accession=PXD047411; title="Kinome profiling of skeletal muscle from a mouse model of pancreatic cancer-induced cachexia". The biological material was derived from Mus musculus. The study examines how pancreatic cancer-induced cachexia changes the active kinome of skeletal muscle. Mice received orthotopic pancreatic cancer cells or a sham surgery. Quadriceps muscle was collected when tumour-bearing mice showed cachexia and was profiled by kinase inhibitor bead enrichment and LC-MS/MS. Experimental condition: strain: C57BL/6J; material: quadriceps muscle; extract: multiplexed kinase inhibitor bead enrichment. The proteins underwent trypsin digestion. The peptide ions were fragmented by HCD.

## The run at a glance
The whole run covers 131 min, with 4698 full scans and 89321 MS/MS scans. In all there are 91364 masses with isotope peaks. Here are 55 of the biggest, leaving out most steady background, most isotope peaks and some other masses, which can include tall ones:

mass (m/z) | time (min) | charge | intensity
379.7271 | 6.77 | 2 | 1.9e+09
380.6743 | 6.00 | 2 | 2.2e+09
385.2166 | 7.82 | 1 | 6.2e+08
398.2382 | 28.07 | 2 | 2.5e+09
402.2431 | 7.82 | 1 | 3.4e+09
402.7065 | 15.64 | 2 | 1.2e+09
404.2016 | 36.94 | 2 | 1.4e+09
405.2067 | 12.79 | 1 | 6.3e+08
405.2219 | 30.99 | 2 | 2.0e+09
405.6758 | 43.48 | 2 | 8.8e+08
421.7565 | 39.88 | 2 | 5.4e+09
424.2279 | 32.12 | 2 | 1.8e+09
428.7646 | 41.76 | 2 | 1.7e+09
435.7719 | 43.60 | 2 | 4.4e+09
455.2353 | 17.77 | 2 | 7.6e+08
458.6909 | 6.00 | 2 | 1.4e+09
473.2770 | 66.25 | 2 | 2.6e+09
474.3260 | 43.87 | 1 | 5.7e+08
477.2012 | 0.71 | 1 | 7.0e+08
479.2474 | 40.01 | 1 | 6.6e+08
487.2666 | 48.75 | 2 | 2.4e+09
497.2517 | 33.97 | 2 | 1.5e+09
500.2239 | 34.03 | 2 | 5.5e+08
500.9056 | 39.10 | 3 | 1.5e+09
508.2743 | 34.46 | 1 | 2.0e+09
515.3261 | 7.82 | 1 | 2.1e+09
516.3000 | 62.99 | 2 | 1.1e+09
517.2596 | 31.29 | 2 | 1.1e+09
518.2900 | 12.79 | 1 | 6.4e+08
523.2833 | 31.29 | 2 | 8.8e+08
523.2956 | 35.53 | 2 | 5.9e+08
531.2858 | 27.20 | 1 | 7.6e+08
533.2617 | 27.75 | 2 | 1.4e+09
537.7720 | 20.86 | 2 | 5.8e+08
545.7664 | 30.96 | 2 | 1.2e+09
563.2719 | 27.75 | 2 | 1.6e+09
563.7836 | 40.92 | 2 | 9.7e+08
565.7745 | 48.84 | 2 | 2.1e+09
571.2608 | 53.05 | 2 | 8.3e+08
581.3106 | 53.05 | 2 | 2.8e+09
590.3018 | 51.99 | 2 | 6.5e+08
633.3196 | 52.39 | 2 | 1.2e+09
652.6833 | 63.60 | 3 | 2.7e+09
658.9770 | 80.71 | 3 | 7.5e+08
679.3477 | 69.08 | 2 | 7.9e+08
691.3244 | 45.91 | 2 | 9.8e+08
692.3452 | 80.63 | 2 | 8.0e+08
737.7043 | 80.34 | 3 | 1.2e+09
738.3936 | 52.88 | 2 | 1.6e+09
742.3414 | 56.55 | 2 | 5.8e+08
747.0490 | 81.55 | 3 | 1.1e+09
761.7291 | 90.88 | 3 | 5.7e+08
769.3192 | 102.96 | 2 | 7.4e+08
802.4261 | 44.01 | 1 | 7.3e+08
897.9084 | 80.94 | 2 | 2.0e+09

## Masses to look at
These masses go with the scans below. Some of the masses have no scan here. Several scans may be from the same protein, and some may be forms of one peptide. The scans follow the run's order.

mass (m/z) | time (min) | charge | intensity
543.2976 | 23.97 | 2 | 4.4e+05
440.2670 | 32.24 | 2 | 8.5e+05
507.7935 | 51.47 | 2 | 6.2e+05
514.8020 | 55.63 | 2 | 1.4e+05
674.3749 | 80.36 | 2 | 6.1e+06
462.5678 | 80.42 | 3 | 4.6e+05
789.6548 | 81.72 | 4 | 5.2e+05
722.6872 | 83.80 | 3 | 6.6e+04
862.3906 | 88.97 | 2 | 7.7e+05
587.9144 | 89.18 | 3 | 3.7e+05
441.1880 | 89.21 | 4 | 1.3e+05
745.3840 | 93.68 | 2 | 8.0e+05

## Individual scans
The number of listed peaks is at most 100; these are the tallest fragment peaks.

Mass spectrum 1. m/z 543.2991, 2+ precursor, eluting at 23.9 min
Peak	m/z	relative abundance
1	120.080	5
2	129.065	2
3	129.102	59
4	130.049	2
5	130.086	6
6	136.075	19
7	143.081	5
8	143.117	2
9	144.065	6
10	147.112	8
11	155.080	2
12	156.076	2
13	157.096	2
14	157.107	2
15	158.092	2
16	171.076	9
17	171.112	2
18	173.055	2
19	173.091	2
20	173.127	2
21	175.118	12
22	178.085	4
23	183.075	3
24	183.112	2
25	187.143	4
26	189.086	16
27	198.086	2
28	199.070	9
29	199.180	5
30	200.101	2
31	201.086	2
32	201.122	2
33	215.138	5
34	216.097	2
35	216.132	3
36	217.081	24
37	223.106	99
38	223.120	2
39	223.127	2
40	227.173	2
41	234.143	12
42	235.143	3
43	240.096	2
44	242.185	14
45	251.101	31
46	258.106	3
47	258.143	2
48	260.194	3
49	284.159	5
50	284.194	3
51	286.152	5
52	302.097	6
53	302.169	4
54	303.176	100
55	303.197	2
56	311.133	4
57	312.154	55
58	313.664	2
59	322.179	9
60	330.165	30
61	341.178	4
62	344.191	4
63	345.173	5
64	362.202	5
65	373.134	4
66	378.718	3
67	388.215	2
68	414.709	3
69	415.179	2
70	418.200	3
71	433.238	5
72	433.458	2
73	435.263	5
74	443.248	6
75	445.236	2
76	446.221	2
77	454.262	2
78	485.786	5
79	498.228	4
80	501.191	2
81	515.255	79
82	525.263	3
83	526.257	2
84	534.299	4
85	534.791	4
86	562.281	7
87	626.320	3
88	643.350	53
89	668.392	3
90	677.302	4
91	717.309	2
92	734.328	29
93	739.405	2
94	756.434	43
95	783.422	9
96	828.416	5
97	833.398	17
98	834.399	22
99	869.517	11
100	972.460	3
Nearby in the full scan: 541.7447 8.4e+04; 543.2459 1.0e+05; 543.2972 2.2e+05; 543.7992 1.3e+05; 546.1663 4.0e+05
Ranking:
* DTLLKPDQR (0.99)
Identified fragments: 303.176 -> y2 | 515.255 -> y4 | 312.154 -> b3-H2O | 643.350 -> y5 | 756.434 -> y6 | 330.165 -> b3 | 217.081 -> b2 | 189.086 -> a2 | 242.185 -> int. LK | 175.118 -> y1 | 869.517 -> y7 | 783.422 -> b7 | 199.070 -> b2-H2O | 322.179 -> y5^2+ | 443.248 -> b4 | 485.786 -> y8^2+ | 435.263 -> y7^2+ | 215.138 -> int. TL | 199.180 -> int. LL-CO | 286.152 -> y2-NH3 | 498.228 -> y4-NH3 | 534.791 -> precursor-NH3^2+ | 302.169 -> a3 | 187.143 -> int. TL-CO | 341.178 -> int. KPD | 378.718 -> y6^2+ | 418.200 -> y3 | 626.320 -> y5-NH3 | 668.392 -> b6 | 313.664 -> y5-NH3^2+ | 739.405 -> y6-NH3 | 454.262 -> int. LKPD | 157.107 -> y1-H2O | 158.092 -> y1-NH3 | 227.173 -> int. LL

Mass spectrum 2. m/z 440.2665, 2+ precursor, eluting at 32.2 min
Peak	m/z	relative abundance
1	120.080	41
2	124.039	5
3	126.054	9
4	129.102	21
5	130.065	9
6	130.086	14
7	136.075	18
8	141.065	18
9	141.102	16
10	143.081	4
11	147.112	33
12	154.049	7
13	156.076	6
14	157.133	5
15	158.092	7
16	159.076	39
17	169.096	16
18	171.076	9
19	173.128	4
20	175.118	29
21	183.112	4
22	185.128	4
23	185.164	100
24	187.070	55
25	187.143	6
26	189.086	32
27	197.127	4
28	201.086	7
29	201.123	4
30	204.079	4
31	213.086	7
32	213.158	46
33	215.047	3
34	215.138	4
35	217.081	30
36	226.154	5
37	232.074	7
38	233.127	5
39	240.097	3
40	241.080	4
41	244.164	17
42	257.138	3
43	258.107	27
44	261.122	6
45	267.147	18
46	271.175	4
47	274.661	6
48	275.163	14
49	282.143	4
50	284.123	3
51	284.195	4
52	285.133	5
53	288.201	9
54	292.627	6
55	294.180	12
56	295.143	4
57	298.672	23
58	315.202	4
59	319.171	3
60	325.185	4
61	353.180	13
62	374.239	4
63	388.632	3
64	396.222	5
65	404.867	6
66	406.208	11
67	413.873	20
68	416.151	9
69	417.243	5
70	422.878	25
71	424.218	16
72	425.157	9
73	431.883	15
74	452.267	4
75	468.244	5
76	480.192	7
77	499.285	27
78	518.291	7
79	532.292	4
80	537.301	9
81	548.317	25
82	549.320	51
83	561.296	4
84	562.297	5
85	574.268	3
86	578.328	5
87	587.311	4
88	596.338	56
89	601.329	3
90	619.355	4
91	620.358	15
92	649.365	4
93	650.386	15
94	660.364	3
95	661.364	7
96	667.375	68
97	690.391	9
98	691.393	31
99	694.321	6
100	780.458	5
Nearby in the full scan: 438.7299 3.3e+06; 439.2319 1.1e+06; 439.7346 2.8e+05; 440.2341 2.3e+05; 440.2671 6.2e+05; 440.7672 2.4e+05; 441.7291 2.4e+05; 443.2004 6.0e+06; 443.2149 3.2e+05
Ranking:
* VIAPPSAPK (0.99)
Identified fragments: 185.164 -> a2 | 667.375 -> y7 | 596.338 -> y6 | 213.158 -> b2 | 147.112 -> y1 | 499.285 -> y5 | 298.672 -> y6^2+ | 129.102 -> y1-H2O | 244.164 -> y2 | 130.086 -> y1-NH3 | 353.180 -> int. APPS | 226.154 -> y2-H2O | 780.458 -> y8 | 578.328 -> y6-H2O | 315.202 -> y3 | 284.195 -> b3 | 649.365 -> y7-H2O | 325.185 -> y7-H2O^2+ | 282.143 -> int. PPS

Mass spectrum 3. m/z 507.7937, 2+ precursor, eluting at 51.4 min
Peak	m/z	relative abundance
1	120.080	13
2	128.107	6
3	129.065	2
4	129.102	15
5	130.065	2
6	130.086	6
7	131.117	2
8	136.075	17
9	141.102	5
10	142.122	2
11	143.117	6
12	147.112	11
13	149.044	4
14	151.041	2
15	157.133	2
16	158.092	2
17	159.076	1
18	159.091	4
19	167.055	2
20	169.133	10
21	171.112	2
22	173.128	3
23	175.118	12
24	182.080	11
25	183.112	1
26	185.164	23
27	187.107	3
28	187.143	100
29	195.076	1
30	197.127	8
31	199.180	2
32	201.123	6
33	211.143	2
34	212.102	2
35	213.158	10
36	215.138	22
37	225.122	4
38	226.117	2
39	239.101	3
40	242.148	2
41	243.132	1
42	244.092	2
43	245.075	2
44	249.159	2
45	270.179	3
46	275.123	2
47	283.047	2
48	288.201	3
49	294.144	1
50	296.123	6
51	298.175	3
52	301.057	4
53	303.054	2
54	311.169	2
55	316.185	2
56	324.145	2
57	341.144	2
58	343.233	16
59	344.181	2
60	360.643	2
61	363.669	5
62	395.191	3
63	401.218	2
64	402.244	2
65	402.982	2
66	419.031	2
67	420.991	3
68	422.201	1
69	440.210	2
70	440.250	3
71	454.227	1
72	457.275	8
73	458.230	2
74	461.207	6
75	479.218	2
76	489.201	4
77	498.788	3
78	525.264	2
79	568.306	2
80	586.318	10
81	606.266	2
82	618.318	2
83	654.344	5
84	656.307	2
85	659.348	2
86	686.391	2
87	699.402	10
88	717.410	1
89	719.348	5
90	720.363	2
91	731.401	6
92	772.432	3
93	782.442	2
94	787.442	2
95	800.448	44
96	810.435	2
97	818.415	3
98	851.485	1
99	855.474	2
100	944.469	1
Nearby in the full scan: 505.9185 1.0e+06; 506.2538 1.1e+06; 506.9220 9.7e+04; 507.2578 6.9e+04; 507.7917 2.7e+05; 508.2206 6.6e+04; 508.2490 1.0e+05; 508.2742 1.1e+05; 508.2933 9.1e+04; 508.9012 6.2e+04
Ranking:
* TLTLENPVK (0.99)
Identified fragments: 187.143 -> a2 | 800.448 -> y7 | 215.138 -> b2 | 343.233 -> y3 | 129.102 -> y1-H2O | 147.112 -> y1 | 586.318 -> y5 | 699.402 -> y6 | 197.127 -> b2-H2O | 457.275 -> y4 | 130.086 -> y1-NH3 | 654.344 -> b6-H2O | 225.122 -> int. LE-H2O | 498.788 -> precursor-H2O^2+ | 440.250 -> y4-NH3 | 298.175 -> b3-H2O | 244.092 -> int. EN | 568.306 -> y5-H2O | 316.185 -> b3 | 440.210 -> int. ENPV | 344.181 -> int. TLE | 341.144 -> int. ENP | 212.102 -> int. NP | 311.169 -> int. NPV | 782.442 -> y7-H2O | 243.132 -> int. LE | 454.227 -> int. LENP

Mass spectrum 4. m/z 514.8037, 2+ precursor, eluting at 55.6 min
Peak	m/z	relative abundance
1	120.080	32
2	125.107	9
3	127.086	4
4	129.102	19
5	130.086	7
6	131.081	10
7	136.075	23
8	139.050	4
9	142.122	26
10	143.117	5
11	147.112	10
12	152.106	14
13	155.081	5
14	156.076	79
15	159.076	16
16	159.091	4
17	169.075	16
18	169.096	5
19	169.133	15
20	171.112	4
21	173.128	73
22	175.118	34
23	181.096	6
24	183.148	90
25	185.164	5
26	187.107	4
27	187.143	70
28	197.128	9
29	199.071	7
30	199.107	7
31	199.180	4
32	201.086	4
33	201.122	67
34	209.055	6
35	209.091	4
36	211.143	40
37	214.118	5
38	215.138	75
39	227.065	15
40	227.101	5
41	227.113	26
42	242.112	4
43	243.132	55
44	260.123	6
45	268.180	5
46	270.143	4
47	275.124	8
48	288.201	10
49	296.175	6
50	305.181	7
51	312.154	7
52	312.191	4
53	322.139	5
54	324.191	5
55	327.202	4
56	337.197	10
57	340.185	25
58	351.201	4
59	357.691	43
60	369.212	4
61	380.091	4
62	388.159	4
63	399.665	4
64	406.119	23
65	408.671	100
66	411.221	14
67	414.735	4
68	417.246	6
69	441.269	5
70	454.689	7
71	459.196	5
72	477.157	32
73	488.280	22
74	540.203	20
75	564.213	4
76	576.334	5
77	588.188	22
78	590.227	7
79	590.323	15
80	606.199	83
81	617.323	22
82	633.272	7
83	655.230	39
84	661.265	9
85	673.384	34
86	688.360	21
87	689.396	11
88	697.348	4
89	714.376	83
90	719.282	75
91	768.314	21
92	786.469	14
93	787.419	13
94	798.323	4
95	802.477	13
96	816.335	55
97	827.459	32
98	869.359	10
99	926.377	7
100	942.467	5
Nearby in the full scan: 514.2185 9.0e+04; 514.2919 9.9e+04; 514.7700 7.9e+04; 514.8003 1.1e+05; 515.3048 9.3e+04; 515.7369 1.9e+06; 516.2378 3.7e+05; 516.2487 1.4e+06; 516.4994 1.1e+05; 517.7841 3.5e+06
Ranking:
* IELPATVTGK (0.60)
Identified fragments: 215.138 -> a2 | 243.132 -> b2 | 673.384 -> y7 | 129.102 -> y1-H2O | 786.469 -> y8 | 337.197 -> y7^2+ | 147.112 -> y1 | 130.086 -> y1-NH3 | 305.181 -> y3 | 576.334 -> y6 | 187.107 -> y2-NH3

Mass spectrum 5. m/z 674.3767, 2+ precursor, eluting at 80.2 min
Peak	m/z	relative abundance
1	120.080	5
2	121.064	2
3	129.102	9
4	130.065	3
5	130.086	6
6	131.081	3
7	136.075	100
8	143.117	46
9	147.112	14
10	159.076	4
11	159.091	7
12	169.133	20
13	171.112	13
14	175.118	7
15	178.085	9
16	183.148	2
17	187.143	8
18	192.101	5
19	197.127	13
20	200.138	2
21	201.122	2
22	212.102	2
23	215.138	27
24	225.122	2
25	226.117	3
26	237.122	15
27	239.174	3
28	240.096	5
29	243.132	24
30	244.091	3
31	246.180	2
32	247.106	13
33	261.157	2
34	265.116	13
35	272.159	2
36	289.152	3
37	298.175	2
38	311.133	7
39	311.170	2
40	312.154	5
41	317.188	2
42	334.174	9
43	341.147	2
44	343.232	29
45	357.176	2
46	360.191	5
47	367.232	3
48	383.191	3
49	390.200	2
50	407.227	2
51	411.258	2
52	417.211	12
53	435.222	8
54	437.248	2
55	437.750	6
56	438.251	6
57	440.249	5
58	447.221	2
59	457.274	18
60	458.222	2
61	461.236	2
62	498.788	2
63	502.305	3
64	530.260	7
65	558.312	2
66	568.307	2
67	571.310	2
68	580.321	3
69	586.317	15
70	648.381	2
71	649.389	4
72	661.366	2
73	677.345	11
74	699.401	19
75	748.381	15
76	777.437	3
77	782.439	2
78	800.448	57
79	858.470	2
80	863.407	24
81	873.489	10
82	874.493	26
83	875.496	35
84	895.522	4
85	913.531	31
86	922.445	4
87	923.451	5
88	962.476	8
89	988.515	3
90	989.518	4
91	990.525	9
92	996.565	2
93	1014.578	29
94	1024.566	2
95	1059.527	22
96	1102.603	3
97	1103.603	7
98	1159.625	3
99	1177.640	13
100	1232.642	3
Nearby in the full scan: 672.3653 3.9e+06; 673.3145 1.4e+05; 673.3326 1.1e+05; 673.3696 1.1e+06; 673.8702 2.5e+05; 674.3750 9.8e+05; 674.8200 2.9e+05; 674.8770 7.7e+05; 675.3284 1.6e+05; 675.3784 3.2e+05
Compared with scan 3, this peptide measures about 333.17 Da heavier. Shared peaks include that scan's y1, y3, y4, y5, y6 and y7.
Ranking:
* GIYTLTLENPVK (0.99)
Identified fragments: 136.075 -> immonium Y | 800.448 -> y7 | 143.117 -> a2 | 913.531 -> y8 | 343.232 -> y3 | 1014.578 -> y9 | 215.138 -> int. TL | 243.132 -> int. LE | 169.133 -> int. PV-CO | 699.401 -> y6 | 457.274 -> y4 | 237.122 -> int. YT-CO | 586.317 -> y5 | 147.112 -> y1 | 265.116 -> int. YT | 171.112 -> b2 | 247.106 -> int. YT-H2O | 1177.640 -> y10 | 197.127 -> int. PV | 417.211 -> b4-H2O | 334.174 -> b3 | 129.102 -> y1-H2O | 435.222 -> b4 | 187.143 -> int. TL-CO | 130.086 -> y1-NH3 | 440.249 -> y4-NH3 | 895.522 -> y8-H2O | 244.091 -> int. EN | 1159.625 -> y10-H2O | 580.321 -> y10-H2O^2+ | 311.170 -> int. NPV | 996.565 -> y9-H2O | 782.439 -> y7-H2O | 458.222 -> int. TLEN | 246.180 -> y2 | 212.102 -> int. NP | 357.176 -> int. LEN | 568.307 -> y5-H2O | 341.147 -> int. ENP | 498.788 -> y9-H2O^2+ | 407.227 -> a4 | 225.122 -> int. LE-H2O

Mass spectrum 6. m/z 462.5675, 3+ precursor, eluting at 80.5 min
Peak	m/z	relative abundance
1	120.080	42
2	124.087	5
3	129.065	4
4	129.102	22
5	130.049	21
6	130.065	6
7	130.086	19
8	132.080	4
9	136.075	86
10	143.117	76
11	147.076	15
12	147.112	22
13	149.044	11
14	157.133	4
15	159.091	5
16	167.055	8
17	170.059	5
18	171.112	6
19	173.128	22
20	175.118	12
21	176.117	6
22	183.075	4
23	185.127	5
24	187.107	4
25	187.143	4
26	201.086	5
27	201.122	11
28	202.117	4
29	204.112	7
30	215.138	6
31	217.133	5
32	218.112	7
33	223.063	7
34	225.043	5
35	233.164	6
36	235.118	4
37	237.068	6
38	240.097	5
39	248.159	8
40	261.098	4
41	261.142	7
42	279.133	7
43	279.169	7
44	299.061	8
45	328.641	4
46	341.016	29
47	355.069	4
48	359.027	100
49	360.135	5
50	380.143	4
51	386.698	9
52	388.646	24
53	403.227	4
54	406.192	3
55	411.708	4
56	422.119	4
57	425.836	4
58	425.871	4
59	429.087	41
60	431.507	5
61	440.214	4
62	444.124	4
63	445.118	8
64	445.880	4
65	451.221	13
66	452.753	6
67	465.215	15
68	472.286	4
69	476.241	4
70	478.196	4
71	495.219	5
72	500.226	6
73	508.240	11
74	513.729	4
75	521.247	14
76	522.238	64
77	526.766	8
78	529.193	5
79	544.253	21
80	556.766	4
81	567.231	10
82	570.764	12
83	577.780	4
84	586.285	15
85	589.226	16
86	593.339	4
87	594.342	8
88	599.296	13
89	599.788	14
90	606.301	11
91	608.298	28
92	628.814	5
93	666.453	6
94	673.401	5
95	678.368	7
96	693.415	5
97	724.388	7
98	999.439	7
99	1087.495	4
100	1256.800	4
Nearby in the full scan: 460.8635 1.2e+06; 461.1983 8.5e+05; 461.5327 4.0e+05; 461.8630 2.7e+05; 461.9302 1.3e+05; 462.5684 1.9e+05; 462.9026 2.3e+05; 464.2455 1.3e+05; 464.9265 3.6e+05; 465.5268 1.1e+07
Ranking: unknown

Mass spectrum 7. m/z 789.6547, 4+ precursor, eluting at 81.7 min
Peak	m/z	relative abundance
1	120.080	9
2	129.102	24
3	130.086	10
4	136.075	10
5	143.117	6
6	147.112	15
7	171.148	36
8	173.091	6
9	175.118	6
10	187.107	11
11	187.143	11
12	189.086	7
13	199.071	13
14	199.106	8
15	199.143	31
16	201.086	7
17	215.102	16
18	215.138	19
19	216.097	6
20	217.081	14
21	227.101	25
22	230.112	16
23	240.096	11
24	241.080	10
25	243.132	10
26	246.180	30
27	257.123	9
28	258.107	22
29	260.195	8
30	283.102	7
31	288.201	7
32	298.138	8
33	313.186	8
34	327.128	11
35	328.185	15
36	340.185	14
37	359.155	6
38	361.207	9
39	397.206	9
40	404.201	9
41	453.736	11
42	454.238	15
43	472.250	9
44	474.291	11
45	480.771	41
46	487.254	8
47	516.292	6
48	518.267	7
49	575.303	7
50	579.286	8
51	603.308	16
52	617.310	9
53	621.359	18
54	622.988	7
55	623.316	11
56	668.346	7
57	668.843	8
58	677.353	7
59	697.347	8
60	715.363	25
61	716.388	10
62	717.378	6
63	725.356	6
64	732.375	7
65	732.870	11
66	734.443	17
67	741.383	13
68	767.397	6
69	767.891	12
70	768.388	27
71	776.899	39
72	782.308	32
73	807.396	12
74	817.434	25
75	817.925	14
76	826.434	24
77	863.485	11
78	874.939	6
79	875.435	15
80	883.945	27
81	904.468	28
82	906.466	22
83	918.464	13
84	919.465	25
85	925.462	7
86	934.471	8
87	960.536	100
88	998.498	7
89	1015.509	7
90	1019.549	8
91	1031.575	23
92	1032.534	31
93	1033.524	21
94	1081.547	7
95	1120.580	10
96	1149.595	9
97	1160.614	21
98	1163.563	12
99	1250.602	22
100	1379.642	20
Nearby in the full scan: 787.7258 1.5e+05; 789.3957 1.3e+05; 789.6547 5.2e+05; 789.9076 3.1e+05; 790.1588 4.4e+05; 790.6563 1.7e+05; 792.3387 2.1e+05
Ranking:
* QGASKPSKPTEEIQAVDTQEAPEIFLDVK (0.99)
Identified fragments: 960.536 -> y8 | 480.771 -> y8^2+ | 776.899 -> b15^2+ | 246.180 -> y2 | 768.388 -> b15-NH3^2+ | 883.945 -> b17^2+ | 227.101 -> int. PE | 715.363 -> int. PEIFLD | 817.434 -> b16-H2O^2+ | 129.102 -> y1-H2O | 826.434 -> b16^2+ | 1031.575 -> y9 | 258.107 -> int. QE | 1160.614 -> y10 | 215.138 -> int. EI-CO | 621.359 -> y5 | 734.443 -> y6 | 230.112 -> int. TQ | 215.102 -> int. VD | 454.238 -> b5-H2O | 147.112 -> y1 | 875.435 -> b17-NH3^2+ | 328.185 -> b10^3+ | 217.081 -> int. DT | 340.185 -> int. PEI | 817.925 -> b16-NH3^2+ | 741.383 -> b14^2+ | 199.071 -> int. DT-H2O | 767.891 -> b15-H2O^2+ | 863.485 -> y7 | 240.096 -> b3-NH3 | 474.291 -> y4 | 187.107 -> int. VD-CO | 623.316 -> b18^3+ | 732.870 -> b14-NH3^2+ | 327.128 -> b4-NH3 | 243.132 -> int. EI | 130.086 -> y1-NH3 | 120.080 -> immonium F | 361.207 -> y3 | 257.123 -> b3 | 472.250 -> b5 | 668.843 -> b13-NH3^2+ | 199.106 -> int. PT | 298.138 -> int. EAP | 313.186 -> int. SKP | 934.471 -> b18^2+ | 487.254 -> int. PEIF | 677.353 -> b13^2+ | 925.462 -> b18-H2O^2+ | 668.346 -> b13-H2O^2+ | 189.086 -> int. DT-CO | 201.086 -> int. EA | 732.375 -> b14-H2O^2+ | 518.267 -> b15^3+ | 998.498 -> b19^2+ | 359.155 -> int. TQE | 767.397 -> b8-NH3 | 173.091 -> int. EA-CO | 216.097 -> int. GAS | 874.939 -> b17-H2O^2+ | 516.292 -> y9^2+
Likely also present: VVESMQSTLDAEIR, charge 2, m/z 789.39; its peaks: 175.118 -> y1 | 199.143 -> b2 | 288.201 -> y2 | 603.308 -> y5 | 716.388 -> y6 | 904.468 -> y8 | 1032.534 -> y9 | 1163.563 -> y10 | 1250.602 -> y11 | 1379.642 -> y12

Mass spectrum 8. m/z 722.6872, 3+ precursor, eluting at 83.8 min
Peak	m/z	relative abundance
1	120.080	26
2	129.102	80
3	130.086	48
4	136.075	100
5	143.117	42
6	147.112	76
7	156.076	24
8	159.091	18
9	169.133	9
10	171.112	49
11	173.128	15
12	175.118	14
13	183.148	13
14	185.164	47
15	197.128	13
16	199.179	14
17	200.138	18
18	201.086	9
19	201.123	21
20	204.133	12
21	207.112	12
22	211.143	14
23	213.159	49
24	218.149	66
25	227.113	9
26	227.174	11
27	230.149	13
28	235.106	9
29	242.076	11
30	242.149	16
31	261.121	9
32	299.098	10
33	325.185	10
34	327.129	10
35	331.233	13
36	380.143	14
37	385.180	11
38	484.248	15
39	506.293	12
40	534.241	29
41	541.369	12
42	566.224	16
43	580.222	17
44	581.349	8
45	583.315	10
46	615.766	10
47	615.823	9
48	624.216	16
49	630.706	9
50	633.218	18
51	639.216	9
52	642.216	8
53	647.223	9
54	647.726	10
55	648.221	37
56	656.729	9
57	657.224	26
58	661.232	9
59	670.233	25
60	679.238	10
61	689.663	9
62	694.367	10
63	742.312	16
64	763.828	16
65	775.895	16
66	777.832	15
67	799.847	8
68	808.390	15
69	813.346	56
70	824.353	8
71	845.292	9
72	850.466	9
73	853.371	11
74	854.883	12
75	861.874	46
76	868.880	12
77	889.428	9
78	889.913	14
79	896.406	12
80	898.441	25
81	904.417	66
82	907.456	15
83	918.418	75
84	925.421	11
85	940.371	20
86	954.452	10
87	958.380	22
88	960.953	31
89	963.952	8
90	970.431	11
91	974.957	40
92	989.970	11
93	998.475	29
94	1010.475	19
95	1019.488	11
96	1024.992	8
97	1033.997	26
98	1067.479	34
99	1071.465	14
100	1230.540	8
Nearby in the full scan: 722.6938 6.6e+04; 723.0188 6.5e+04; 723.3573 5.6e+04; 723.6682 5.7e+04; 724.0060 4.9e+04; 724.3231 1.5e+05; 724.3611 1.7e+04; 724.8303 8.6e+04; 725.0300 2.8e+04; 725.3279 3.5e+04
Ranking:
* VAAENMYGVGEPVQAAPIIAK plus a calcium ion in place of two protons (+37.947 Da), site not determined (0.90)
Identified fragments: 136.075 -> immonium Y | 129.102 -> y1-H2O | 147.112 -> y1 | 218.149 -> y2 | 171.112 -> b2 | 130.086 -> y1-NH3 | 143.117 -> a2 | 998.475 -> y19^2+ | 1033.997 -> y20^2+ | 898.441 -> y17^2+ | 201.123 -> y2-NH3 | 200.138 -> y2-H2O | 242.149 -> b3 | 775.895 -> y15^2+ | 331.233 -> y3 | 541.369 -> y5 | 989.970 -> y19-NH3^2+ | 954.452 -> y18-NH3^2+ | 325.185 -> int. PVQ | 694.367 -> y14^2+ | 889.428 -> y17-H2O^2+ | 689.663 -> y20^3+ | 1024.992 -> y20-H2O^2+

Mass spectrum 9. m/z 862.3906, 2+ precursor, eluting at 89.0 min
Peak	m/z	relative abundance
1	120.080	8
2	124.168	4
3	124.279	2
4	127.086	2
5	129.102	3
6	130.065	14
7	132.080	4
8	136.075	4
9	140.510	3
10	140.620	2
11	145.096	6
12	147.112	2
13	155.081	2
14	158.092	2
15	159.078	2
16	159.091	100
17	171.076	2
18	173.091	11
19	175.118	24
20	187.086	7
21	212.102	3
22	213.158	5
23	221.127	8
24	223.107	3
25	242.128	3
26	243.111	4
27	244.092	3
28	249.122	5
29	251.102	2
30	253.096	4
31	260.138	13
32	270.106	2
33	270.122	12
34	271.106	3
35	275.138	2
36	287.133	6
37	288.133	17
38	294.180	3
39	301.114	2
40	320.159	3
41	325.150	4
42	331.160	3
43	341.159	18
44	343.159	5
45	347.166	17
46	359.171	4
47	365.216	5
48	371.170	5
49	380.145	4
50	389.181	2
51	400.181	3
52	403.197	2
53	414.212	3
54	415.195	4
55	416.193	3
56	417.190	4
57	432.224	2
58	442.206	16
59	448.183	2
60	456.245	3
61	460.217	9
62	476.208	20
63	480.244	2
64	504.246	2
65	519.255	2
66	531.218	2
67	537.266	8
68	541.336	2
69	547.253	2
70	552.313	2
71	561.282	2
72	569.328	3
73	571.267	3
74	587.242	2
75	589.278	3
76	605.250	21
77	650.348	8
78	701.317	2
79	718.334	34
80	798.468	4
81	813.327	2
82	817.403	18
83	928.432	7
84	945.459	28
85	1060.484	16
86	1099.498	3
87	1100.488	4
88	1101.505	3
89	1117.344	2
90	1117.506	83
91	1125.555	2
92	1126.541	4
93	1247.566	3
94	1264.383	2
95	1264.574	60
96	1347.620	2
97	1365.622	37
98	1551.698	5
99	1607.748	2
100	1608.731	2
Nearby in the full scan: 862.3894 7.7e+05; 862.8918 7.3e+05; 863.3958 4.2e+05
Ranking:
* ATWTFGDQVLEEGDR (0.99)
Identified fragments: 159.091 -> immonium W | 1117.506 -> y10 | 1264.574 -> y11 | 1365.622 -> y12 | 718.334 -> y6 | 945.459 -> y8 | 175.118 -> y1 | 605.250 -> y5 | 476.208 -> y4 | 341.159 -> b3-H2O | 817.403 -> y7 | 288.133 -> int. TW | 347.166 -> y3 | 442.206 -> b4-H2O | 1060.484 -> y9 | 260.138 -> int. TW-CO | 270.122 -> int. TW-H2O | 173.091 -> b2 | 460.217 -> b4 | 120.080 -> immonium F | 221.127 -> int. TF-CO | 928.432 -> y8-NH3 | 145.096 -> a2 | 1551.698 -> y13 | 343.159 -> int. DQV | 371.170 -> int. TWT-H2O | 249.122 -> int. TF | 213.158 -> int. VL | 359.171 -> b3 | 1100.488 -> y10-NH3 | 456.245 -> int. DQVL | 589.278 -> b5-H2O | 244.092 -> int. DQ | 400.181 -> int. GDQV | 1099.498 -> y10-H2O | 432.224 -> a4 | 1347.620 -> y12-H2O | 155.081 -> b2-H2O | 389.181 -> int. TWT | 587.242 -> y5-H2O | 158.092 -> y1-NH3 | 301.114 -> int. GDQ | 448.183 -> int. FGDQ

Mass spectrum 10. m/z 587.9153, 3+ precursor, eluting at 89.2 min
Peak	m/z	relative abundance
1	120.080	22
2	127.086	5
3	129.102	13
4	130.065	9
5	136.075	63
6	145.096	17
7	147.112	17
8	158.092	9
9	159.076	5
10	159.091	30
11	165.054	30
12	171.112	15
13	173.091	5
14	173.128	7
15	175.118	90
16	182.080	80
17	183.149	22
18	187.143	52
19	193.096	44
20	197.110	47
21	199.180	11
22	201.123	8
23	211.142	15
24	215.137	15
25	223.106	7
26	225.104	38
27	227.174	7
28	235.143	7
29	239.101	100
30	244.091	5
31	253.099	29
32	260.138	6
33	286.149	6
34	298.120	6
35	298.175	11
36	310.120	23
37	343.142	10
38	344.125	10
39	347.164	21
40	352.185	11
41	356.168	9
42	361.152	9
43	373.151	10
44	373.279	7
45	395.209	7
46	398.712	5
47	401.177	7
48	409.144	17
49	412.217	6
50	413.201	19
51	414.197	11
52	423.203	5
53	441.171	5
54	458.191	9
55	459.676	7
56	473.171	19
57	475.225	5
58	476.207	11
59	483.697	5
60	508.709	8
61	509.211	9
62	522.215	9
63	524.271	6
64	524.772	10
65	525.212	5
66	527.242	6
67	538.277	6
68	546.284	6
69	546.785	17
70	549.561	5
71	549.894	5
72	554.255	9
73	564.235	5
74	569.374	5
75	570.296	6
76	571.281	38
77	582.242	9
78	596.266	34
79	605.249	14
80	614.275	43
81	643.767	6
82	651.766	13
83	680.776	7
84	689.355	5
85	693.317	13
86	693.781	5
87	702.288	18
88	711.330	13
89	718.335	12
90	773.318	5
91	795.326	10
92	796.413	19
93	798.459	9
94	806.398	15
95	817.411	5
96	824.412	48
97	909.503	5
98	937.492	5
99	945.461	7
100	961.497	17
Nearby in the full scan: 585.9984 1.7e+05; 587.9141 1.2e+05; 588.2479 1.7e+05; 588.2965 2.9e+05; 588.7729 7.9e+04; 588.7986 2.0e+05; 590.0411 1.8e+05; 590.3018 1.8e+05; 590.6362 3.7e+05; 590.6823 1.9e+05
Compared with scan 9, the neutral mass is about 37.96 Da heavier. Shared peaks include scan 9's b2, y1, y3, y4, y5, y6, y7 and y8.
Ranking:
* ATWTFGDQVLEEGDR plus a calcium ion in place of two protons (+37.947 Da), site not determined (0.90)
Identified fragments: 175.118 -> y1 | 159.091 -> immonium W | 120.080 -> immonium F | 347.164 -> y3 | 702.288 -> y12^2+ | 145.096 -> a2 | 605.249 -> y5 | 651.766 -> y11^2+ | 718.335 -> y6 | 476.207 -> y4 | 795.326 -> y13^2+ | 582.242 -> precursor-NH3^3+ | 158.092 -> y1-NH3 | 945.461 -> y8 | 564.235 -> y14^3+ | 693.781 -> y12-NH3^2+ | 173.091 -> b2 | 817.411 -> y7

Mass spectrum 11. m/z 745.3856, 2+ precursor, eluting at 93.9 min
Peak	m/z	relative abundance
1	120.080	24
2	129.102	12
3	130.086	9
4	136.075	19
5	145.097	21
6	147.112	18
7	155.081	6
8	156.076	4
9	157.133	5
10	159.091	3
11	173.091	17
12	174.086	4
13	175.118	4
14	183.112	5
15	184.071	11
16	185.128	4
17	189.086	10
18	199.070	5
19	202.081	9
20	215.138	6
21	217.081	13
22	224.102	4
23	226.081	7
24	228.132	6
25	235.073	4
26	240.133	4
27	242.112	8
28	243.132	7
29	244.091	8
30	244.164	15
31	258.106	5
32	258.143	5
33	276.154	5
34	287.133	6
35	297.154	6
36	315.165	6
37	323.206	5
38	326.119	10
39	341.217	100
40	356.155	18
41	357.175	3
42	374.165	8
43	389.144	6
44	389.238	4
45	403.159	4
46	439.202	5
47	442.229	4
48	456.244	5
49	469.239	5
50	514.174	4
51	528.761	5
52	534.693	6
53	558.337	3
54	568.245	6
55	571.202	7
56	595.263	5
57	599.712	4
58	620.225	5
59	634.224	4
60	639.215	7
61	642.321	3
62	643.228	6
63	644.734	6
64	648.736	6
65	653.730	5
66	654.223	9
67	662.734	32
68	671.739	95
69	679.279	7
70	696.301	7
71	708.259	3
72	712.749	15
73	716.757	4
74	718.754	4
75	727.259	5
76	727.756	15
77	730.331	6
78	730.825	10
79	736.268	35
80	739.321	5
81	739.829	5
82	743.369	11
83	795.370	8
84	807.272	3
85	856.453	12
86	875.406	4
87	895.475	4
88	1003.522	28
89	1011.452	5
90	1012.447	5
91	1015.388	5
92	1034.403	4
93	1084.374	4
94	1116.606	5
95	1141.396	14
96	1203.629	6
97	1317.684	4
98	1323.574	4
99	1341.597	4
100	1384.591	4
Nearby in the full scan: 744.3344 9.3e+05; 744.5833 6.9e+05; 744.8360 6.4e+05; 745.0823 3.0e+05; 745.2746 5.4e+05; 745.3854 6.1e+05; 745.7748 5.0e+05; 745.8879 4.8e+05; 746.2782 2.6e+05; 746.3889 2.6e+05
Ranking:
* TANSIFLTWDPPK (0.99)
Identified fragments: 341.217 -> y3 | 1003.522 -> y8 | 120.080 -> immonium F | 145.097 -> a2 | 356.155 -> b4-H2O | 147.112 -> y1 | 173.091 -> b2 | 244.164 -> y2 | 129.102 -> y1-H2O | 856.453 -> y7 | 743.369 -> y6 | 130.086 -> y1-NH3 | 374.165 -> b4 | 315.165 -> int. NSI | 155.081 -> b2-H2O | 297.154 -> int. NSI-H2O | 287.133 -> b3 | 1203.629 -> y10 | 469.239 -> b5-H2O | 1116.606 -> y9 | 323.206 -> y3-H2O | 456.244 -> y4 | 1317.684 -> y11 | 403.159 -> int. TWD | 642.321 -> y5 | 159.091 -> immonium W

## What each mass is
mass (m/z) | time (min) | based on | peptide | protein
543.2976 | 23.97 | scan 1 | DTLLKPDQR | Ttn
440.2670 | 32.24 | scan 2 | VIAPPSAPK | Ttn
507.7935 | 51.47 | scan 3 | TLTLENPVK | Ttn
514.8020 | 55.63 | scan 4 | IELPATVTGK (uncertain) | Ttn, if the peptide is right
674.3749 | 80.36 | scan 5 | GIYTLTLENPVK | Ttn
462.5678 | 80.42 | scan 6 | unknown | -
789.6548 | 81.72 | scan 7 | QGASKPSKPTEEIQAVDTQEAPEIFLDVK | Ttn
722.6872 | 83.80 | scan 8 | VAAENMYGVGEPVQAAPIIAK and a calcium ion in place of two protons (+37.947 Da), position not fixed by the fragments | Ttn
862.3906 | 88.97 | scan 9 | ATWTFGDQVLEEGDR | Ttn
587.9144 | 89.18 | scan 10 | ATWTFGDQVLEEGDR + a calcium ion in place of two protons (+37.947 Da) (site open) | Ttn
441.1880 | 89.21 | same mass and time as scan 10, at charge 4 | ATWTFGDQVLEEGDR and a calcium ion in place of two protons (+37.947 Da), position not fixed by the fragments | Ttn
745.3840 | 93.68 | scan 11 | TANSIFLTWDPPK | Ttn

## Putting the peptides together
- Scans 1, 2, 3, 5, 7, 8, 9, 10 and 11: 8 peptides of Titin (Ttn, A2ASS6). These scans cover residues 15215-15229, 15252-15263, 15273-15281, 15389-15401, 15456-15484, 15517-15525 and 15646-15666 of its 35213 residues. Scan 4 may belong here too.